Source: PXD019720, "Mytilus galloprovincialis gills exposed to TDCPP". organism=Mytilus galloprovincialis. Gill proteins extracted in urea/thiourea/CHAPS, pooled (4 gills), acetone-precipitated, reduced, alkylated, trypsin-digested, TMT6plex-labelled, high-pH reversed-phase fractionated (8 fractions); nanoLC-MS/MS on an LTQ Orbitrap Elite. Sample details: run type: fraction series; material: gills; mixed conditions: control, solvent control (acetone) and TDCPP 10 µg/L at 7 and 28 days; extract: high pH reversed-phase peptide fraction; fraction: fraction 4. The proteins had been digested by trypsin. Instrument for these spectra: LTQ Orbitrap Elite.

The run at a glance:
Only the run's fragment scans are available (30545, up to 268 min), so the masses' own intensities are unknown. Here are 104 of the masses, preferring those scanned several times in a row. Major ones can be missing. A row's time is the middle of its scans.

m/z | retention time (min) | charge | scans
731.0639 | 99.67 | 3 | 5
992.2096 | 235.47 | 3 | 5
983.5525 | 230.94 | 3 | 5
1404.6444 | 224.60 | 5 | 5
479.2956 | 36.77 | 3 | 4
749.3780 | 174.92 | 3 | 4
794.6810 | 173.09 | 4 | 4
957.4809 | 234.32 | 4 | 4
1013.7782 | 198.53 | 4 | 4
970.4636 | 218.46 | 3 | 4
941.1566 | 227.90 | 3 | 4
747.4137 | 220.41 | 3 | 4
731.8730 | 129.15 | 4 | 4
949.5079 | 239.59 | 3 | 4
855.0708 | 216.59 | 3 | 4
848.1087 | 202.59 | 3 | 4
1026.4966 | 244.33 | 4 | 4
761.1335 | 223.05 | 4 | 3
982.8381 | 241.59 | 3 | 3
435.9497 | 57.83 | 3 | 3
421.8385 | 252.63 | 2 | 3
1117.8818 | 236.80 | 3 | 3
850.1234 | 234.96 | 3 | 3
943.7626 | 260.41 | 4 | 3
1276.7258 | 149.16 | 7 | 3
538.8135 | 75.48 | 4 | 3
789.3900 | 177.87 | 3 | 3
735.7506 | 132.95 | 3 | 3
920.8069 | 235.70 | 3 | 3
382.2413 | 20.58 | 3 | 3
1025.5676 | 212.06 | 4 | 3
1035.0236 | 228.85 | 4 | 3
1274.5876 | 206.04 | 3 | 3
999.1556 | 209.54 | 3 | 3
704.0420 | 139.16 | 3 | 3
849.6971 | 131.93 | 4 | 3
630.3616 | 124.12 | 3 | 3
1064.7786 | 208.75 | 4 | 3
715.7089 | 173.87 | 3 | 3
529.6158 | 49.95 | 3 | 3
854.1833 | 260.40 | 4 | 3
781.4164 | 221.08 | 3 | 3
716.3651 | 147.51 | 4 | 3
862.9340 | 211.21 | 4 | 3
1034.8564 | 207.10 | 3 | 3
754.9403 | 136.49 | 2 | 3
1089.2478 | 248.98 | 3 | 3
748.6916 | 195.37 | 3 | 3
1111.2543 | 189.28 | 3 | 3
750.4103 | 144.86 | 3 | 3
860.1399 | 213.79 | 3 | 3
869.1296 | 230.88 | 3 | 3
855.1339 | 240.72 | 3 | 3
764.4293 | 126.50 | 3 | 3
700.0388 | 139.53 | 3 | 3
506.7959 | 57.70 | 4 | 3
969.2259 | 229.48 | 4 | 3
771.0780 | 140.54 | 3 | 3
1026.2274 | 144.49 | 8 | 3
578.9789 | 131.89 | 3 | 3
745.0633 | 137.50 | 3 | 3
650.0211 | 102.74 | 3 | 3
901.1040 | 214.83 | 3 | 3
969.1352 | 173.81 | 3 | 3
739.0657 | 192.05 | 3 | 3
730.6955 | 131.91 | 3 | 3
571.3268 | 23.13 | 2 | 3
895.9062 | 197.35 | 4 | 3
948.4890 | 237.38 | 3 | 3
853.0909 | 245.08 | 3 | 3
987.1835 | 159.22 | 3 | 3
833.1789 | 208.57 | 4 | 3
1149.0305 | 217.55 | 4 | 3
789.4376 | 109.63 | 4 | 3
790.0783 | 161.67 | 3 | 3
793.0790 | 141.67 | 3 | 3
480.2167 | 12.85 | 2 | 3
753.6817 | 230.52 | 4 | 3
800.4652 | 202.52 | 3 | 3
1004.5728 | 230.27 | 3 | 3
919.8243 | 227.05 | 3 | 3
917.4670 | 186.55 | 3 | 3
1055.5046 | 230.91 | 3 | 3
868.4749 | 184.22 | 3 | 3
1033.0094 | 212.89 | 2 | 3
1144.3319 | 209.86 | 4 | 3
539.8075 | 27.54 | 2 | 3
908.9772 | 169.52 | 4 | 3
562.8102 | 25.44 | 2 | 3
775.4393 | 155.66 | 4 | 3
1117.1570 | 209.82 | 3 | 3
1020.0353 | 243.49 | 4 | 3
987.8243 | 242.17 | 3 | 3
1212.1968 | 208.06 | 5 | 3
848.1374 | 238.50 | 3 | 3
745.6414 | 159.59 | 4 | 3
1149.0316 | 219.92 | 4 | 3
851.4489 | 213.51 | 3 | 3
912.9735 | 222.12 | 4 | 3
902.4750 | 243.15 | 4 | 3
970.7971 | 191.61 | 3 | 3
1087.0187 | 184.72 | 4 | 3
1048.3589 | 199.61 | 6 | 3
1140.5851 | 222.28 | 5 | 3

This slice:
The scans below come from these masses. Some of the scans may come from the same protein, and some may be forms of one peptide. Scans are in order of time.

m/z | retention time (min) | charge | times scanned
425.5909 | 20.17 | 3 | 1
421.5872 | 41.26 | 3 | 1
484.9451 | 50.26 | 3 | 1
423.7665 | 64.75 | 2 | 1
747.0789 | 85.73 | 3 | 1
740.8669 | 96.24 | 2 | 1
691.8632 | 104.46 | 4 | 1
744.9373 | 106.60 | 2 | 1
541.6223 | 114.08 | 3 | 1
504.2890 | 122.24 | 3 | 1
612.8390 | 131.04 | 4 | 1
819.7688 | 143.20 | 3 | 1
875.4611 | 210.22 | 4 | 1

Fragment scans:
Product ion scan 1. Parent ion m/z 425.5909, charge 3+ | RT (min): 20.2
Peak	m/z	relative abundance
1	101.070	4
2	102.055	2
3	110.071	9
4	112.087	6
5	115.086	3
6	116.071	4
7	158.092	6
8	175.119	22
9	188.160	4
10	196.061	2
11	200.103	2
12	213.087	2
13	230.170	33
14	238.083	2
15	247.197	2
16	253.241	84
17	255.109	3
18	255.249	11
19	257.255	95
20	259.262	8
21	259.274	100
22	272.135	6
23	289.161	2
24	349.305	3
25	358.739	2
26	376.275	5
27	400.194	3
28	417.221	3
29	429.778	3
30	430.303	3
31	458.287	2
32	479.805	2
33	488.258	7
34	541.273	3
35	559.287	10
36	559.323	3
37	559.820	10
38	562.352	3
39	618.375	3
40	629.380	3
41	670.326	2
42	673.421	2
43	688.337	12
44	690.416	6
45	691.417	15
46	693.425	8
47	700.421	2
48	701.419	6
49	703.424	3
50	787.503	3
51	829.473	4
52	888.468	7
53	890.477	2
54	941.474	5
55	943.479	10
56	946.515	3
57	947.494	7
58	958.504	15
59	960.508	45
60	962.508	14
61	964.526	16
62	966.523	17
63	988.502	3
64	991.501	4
ID: (tmt)-K(tmt)EAAQNR
Match confidence: 90%
Protein: U6 snRNA-associated Sm-like protein LSm2 (MGAL_10B001375, A0A8B6G5B6)
Peak identities: whole tag (230.170), y_1 (175.119), y_6 (688.337), y_4 (488.258), y_2-NH3 (272.135), Imm-R-NH3 (112.087), y_1-NH3 (158.092), Imm-Q (101.070), y_3 (417.221), b_4++ (429.778), b_3 (787.503), y_3-NH3 (400.194), Imm-E (102.055), y_6-H2O (670.326), b_2++ (358.739), y_2 (289.161)

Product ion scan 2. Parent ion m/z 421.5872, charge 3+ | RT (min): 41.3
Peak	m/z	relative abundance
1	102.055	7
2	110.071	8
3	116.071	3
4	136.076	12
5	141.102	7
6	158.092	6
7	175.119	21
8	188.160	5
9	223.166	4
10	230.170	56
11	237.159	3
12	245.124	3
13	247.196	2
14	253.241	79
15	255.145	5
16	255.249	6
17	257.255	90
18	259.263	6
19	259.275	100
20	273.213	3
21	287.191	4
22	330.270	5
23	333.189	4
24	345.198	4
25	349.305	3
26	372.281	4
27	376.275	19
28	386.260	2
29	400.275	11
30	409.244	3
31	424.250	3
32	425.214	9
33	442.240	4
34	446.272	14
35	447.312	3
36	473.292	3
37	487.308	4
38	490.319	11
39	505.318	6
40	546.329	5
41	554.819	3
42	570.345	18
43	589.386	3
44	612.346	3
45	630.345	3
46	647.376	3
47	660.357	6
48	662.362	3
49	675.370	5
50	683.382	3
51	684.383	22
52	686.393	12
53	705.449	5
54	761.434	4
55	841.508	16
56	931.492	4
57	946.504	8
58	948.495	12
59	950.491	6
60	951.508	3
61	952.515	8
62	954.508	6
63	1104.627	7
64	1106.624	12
ID: (tmt)-DK(tmt)DIASR
Match confidence: 90%
Protein: Androglobin (MGAL_10B065436, A0A8B6EPP0)
Peak identities: whole tag (230.170), y_1 (175.119), y_4 (446.272), y_1-NH3 (158.092), b_1 (345.198), y_3 (333.189), b_3++ (409.244), y_2-NH3 (245.124)

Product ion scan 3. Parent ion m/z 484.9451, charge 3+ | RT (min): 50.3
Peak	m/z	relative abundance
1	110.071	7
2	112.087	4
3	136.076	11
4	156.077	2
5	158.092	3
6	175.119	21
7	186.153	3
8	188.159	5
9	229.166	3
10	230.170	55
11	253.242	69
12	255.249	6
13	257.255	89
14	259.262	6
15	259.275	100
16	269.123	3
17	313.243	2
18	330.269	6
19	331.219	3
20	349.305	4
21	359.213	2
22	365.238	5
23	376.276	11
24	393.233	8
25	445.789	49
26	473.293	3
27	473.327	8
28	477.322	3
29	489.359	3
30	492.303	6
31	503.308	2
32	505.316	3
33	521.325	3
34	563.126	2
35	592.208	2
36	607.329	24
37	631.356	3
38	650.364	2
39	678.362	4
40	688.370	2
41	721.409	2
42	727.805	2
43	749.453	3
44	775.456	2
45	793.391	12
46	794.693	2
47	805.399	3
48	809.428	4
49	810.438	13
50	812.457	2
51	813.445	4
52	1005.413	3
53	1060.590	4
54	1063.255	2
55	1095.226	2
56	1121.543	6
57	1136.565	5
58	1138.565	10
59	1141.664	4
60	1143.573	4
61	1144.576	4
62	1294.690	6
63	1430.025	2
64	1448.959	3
ID: (tmt)-YVDADK(tmt)QR
Match confidence: 99%
Protein: FERM domain-containing protein (MGAL_10B020586, A0A8B6CA82)
Peak identities: whole tag (230.170), b_3 (607.329), y_1 (175.119), b_5 (793.391), Imm-Y (136.076), b_1 (393.233), b_2 (492.303), a_1 (365.238), Imm-R-NH3 (112.087), b_4 (678.362), y_7 (1060.590), y_1-NH3 (158.092), y_4 (775.456)

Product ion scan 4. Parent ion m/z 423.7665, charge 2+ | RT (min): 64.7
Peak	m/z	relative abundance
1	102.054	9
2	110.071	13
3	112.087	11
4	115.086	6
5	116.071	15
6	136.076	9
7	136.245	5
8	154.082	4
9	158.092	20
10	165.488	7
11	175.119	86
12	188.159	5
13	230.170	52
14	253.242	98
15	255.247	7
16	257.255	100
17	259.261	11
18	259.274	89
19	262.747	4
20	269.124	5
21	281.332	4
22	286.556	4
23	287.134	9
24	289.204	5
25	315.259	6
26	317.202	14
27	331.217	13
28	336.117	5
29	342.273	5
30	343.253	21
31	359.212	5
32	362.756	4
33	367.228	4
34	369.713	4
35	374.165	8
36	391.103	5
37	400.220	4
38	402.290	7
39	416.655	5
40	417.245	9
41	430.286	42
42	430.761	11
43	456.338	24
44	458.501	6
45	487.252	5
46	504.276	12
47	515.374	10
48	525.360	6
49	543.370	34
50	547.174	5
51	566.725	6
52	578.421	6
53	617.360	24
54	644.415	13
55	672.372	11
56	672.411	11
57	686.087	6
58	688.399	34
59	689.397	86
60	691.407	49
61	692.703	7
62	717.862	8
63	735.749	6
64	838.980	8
ID: not identified

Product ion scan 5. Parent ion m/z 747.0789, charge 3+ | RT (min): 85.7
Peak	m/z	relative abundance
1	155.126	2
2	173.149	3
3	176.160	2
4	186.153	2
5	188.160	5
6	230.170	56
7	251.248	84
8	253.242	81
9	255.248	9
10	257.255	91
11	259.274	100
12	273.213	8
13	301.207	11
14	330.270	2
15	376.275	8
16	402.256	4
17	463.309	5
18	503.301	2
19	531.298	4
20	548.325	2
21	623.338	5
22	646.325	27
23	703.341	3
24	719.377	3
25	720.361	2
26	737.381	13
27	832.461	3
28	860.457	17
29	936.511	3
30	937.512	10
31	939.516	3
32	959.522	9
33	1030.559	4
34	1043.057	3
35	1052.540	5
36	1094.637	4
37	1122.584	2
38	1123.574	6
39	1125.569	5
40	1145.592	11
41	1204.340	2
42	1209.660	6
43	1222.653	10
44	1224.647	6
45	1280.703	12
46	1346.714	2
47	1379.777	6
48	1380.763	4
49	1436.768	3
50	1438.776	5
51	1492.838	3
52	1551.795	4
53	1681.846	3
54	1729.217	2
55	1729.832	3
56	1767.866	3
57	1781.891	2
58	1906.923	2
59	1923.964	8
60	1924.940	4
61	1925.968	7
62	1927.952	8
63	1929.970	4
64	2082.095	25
ID: (tmt)-ATEDTIVADK(tmt)NC(cam)SK(tmt)
Match confidence: 99%
Protein: Proteasome subunit beta (MGAL_10B066744, A0A8B6G181)
Peak identities: whole tag (230.170), b_4 (646.325), b_6 (860.457), y_4 (737.381), y_7 (1280.703), b_9 (1145.592), b_1 (301.207), b_7 (959.522), y_1 (376.275), a_1 (273.213), y_6 (1209.660), y_8 (1379.777), y_3 (623.338), y_2 (463.309), b_8 (1030.559), b_3 (531.298), y_5 (1094.637), b_2 (402.256), a_6 (832.461), y_4-H2O (719.377), y_9 (1492.838), a_3 (503.301), y_4-NH3 (720.361)

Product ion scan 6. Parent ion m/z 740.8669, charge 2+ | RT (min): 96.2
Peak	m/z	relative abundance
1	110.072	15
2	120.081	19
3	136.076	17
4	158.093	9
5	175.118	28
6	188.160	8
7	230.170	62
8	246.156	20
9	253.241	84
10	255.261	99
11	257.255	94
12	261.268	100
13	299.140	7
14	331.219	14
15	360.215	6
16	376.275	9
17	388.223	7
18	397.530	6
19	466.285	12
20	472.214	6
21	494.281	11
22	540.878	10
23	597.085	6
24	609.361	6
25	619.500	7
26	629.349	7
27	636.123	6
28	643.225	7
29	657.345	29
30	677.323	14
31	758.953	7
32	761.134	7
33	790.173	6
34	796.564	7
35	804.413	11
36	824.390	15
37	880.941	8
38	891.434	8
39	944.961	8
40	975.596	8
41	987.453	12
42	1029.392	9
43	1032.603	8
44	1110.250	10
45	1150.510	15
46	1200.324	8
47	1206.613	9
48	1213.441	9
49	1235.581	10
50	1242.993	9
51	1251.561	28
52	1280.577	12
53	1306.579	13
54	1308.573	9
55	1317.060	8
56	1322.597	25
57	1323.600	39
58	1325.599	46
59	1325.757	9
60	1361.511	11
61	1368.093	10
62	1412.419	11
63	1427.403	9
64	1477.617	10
ID: (tmt)-TYYFSTNEAR
Match confidence: 99%
Protein: Adenylate/nucleoside-diphosphate kinase (MGAL_10B006334, A0A8B6FU46)
Peak identities: whole tag (230.170), b_3 (657.345), y_1 (175.118), y_2 (246.156), Imm-F (120.081), Imm-Y (136.076), y_9 (1150.510), y_7 (824.390), b_1 (331.219), y_6 (677.323), y_8 (987.453), a_2 (466.285), b_4 (804.413), b_2 (494.281), b_8 (1235.581), y_1-NH3 (158.093), a_3 (629.349), y_4-NH3 (472.214)

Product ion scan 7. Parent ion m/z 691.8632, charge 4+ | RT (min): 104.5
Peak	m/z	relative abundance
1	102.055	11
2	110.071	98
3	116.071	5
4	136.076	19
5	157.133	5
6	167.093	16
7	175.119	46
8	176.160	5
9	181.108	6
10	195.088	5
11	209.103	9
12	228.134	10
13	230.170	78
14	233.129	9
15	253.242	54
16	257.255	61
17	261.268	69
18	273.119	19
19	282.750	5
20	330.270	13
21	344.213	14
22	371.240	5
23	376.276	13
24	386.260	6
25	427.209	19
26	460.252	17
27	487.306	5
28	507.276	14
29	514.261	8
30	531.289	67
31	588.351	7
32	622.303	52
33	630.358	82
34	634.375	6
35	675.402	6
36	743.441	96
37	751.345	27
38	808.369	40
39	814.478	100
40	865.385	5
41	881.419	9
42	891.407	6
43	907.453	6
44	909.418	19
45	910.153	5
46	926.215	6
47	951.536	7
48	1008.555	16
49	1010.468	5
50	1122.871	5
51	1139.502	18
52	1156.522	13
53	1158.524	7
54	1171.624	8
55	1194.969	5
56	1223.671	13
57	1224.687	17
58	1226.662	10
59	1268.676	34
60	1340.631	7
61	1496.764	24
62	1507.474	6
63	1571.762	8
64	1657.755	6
ID: (tmt)-NYDEGTTEK(tmt)PYGHALVAGIDR
Match confidence: 99%
Protein: 60S ribosomal protein L27 (MGAL_10B017705, A0A8B6CM15)
Peak identities: y_8 (814.478), Imm-H (110.071), y_7 (743.441), y_6 (630.358), whole tag (230.170), y_5 (531.289), b_3 (622.303), y_1 (175.119), b_5 (808.369), y_12 (1268.676), b_4 (751.345), b_9 (1496.764), y_2-NH3 (273.119), Imm-Y (136.076), b_6 (909.418), b_8 (1139.502), y_4 (460.252), int GH-CO (167.093), y_10 (1008.555), b_2 (507.276), b_1 (344.213), Imm-E (102.055), int VAG (228.134), int HA (209.103), a_6 (881.419), y_11 (1171.624), y_5-NH3 (514.261), y_9 (951.536), b_6-H2O (891.407), int K(tmt)PYG (675.402), b_12++ (907.453), int HA-CO (181.108), b_7 (1010.468), int EK(tmt) (487.306), int GH (195.088)

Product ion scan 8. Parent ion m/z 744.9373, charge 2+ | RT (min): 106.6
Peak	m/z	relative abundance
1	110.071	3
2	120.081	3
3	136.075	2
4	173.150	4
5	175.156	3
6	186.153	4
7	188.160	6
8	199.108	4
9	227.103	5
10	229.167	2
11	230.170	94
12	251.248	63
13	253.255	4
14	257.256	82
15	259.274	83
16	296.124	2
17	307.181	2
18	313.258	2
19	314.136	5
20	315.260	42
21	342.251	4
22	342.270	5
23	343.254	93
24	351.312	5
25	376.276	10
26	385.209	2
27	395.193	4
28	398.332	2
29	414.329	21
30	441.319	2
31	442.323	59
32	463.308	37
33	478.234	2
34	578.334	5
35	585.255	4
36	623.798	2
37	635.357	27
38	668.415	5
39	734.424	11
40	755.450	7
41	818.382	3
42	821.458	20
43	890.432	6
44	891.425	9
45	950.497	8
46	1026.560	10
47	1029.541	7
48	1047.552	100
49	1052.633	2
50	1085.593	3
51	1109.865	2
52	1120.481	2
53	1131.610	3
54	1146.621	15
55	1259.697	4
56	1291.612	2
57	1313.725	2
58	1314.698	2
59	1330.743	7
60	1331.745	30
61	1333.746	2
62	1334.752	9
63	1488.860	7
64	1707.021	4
ID: (tmt)-LVPESVGDSK(tmt)
Match confidence: 99%
Protein: cysteine--tRNA ligase (MGAL_10B051928, A0A8B6F3Y2)
Peak identities: y_8 (1047.552), whole tag (230.170), b_1 (343.254), b_2 (442.323), a_1 (315.260), y_2 (463.308), y_4 (635.357), a_2 (414.329), y_6 (821.458), y_9 (1146.621), y_5 (734.424), y_1 (376.276), b_8 (1026.560), y_7 (950.497), y_8-H2O (1029.541), b_5 (755.450), precursor (1488.860), int PES (314.136), y_3 (578.334), b_4 (668.415), int PE (227.103), int PESVGD (585.255), int PE-CO (199.108), int PES-H2O (296.124)

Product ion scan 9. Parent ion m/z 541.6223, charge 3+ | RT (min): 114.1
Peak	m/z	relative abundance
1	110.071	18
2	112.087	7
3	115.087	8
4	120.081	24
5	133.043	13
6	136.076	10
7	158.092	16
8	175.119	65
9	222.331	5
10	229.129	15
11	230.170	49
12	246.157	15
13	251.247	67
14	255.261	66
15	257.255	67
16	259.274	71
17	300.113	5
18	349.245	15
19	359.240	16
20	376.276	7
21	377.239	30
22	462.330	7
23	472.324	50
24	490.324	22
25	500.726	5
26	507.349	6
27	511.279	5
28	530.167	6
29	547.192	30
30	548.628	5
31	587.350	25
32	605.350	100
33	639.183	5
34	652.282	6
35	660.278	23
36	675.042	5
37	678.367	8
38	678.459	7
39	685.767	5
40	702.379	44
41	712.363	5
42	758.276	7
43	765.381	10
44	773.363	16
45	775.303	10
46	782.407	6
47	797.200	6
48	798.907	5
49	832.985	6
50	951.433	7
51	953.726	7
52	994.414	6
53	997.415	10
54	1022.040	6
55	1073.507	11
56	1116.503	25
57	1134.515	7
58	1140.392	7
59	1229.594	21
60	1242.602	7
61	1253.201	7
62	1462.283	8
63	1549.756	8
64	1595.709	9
ID: (tmt)-FIDC(cam)RDDLIAR
Match confidence: 99%
Protein: Lysophosphatidic acid phosphatase type 6 (MGAL_10B025704, A0A8B6HA94)
Peak identities: b_3 (605.350), y_1 (175.119), y_4 (472.324), whole tag (230.170), y_6 (702.379), b_1 (377.239), int DC(cam)RD (547.192), y_9-NH3 (1116.503), y_5 (587.350), Imm-F (120.081), b_2 (490.324), y_10-NH3 (1229.594), y_3 (359.240), y_1-NH3 (158.092), y_2-NH3 (229.129), y_2 (246.157), a_1 (349.245), Imm-C(cam) (133.043), b_4 (765.381), a_2 (462.330), b_7-NH3 (1134.515), Imm-R-NH3 (112.087)

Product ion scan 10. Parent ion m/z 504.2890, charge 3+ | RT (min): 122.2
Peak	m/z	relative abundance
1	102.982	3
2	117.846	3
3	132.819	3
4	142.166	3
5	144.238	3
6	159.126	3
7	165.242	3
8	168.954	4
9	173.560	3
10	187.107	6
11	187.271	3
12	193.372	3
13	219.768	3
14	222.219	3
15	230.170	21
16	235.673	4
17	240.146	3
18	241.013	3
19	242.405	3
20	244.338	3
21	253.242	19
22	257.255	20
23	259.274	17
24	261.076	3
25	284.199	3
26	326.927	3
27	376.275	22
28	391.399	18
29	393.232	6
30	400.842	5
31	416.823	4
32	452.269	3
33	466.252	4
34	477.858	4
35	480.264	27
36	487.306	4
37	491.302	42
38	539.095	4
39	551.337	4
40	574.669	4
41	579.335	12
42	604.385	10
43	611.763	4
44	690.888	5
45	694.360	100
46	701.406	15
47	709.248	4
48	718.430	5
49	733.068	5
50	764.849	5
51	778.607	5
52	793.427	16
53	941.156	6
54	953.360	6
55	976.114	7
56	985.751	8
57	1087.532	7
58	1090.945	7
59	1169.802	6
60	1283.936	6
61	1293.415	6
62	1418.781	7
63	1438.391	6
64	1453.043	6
ID: (tmt)-YSVDVNLDK(tmt)
Match confidence: 99%
Protein: 60S ribosomal protein L27 (MGAL_10B017705, A0A8B6CM15)
Peak identities: b_4 (694.360), y_2 (491.302), b_2 (480.264), y_1 (376.275), whole tag (230.170), b_5 (793.427), y_4-NH3 (701.406), b_3 (579.335), y_3 (604.385), int SV (187.107), b_1 (393.232), y_4 (718.430), a_3 (551.337), a_2 (452.269)

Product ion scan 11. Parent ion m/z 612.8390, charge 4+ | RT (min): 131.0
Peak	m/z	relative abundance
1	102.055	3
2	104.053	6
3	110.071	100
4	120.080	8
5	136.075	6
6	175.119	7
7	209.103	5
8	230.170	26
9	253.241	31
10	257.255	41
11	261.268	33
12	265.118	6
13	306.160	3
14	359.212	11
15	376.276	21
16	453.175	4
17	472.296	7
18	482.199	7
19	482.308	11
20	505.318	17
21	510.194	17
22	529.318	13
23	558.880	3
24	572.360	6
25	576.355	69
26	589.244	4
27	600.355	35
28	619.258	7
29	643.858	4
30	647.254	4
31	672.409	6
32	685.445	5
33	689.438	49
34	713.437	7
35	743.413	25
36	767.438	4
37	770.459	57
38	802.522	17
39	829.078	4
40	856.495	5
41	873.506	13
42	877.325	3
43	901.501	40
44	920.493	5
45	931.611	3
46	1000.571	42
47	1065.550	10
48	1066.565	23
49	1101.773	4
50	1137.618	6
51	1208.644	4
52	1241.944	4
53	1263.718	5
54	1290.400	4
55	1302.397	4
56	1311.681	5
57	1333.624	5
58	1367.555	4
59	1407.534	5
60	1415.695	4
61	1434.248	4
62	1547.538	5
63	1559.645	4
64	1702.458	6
ID: none found

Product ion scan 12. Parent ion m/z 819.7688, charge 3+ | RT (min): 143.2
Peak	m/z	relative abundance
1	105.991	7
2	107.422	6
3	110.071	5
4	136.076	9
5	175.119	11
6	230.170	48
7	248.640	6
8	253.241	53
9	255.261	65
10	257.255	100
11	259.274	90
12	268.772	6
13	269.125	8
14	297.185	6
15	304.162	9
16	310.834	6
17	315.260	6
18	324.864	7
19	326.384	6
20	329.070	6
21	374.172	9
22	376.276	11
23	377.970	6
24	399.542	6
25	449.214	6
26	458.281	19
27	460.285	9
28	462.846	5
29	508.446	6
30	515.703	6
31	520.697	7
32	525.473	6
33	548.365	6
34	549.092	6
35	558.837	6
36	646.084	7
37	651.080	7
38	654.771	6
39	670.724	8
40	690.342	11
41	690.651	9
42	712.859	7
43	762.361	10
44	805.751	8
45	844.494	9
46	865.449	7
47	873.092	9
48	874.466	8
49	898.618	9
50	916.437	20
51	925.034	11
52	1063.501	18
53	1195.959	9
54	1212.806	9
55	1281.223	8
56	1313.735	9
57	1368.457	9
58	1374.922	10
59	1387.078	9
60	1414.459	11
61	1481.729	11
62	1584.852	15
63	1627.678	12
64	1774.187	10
ID: (tmt)-LDVTSEYK(tmt)FPEGSLEER
Match confidence: 90%
Protein: Transglutaminase 1 (MGAL_10B021275, A0A8B6FEN0)
Peak identities: whole tag (230.170), y_8 (916.437), b_2 (458.281), y_9 (1063.501), y_6 (690.342), y_1 (175.119), y_2 (304.162), Imm-Y (136.076), b_6 (874.466), a_1 (315.260)

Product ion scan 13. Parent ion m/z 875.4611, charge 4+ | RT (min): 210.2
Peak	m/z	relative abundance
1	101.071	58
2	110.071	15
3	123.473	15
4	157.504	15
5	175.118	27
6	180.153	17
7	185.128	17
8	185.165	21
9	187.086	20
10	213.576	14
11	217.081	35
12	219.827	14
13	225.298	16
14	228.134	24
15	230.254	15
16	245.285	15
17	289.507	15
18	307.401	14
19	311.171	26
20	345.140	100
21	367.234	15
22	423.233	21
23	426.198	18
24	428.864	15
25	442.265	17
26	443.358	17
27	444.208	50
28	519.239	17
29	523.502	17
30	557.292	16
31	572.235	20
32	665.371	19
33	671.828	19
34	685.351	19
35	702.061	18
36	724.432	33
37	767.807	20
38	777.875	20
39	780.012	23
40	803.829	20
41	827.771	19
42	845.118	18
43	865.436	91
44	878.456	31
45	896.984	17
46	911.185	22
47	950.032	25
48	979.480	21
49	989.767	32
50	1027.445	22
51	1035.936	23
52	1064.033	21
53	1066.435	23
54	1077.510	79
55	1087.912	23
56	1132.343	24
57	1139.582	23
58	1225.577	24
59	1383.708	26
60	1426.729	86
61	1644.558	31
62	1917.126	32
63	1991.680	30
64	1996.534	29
ID: TDQVIQSLIALVQEPEPGHPLRPDLAEEFTR
Match confidence: 90%
Protein: E2 ubiquitin-conjugating enzyme (MGAL_10B004795, A0A8B6HL49)
Peak identities: b_3 (345.140), y_7 (865.436), y_12-NH3 (1426.729), y_9 (1077.510), Imm-Q (101.071), b_4 (444.208), b_2 (217.081), y_1 (175.118), y_3 (423.233), b_6 (685.351), b_4-H2O (426.198), int IQSL (442.265), b_5 (557.292), Imm-H (110.071)

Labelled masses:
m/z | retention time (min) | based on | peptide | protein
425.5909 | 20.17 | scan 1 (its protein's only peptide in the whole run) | (tmt)-K(tmt)EAAQNR | U6 snRNA-associated Sm-like protein LSm2 (A0A8B6G5B6) (rests on one peptide)
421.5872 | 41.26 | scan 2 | (tmt)-DK(tmt)DIASR | Androglobin (A0A8B6EPP0)
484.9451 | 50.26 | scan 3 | (tmt)-YVDADK(tmt)QR | FERM domain-containing protein (A0A8B6CA82)
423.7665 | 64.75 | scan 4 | unlabelled | -
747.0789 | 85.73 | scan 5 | (tmt)-ATEDTIVADK(tmt)NC(cam)SK(tmt) | Proteasome subunit beta (A0A8B6G181)
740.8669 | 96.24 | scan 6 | (tmt)-TYYFSTNEAR | Adenylate/nucleoside-diphosphate kinase (A0A8B6FU46)
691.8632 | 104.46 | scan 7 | (tmt)-NYDEGTTEK(tmt)PYGHALVAGIDR | 60S ribosomal protein L27 (A0A8B6CM15)
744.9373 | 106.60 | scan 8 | (tmt)-LVPESVGDSK(tmt) | cysteine--tRNA ligase (A0A8B6F3Y2)
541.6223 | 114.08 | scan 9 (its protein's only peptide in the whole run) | (tmt)-FIDC(cam)RDDLIAR | Lysophosphatidic acid phosphatase type 6 (A0A8B6HA94) (rests on one peptide)
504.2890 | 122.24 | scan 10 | (tmt)-YSVDVNLDK(tmt) | 60S ribosomal protein L27 (A0A8B6CM15)
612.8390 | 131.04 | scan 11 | unlabelled | -
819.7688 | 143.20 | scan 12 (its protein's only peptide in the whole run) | (tmt)-LDVTSEYK(tmt)FPEGSLEER | Transglutaminase 1 (A0A8B6FEN0) (rests on one peptide)
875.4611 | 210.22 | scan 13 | TDQVIQSLIALVQEPEPGHPLRPDLAEEFTR | E2 ubiquitin-conjugating enzyme (A0A8B6HL49)

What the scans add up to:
- Scans 7 and 10: 2 peptides of 60S ribosomal protein L27 (MGAL_10B017705, A0A8B6CM15). These scans cover residues 28-48 and 85-93 of its 136 residues.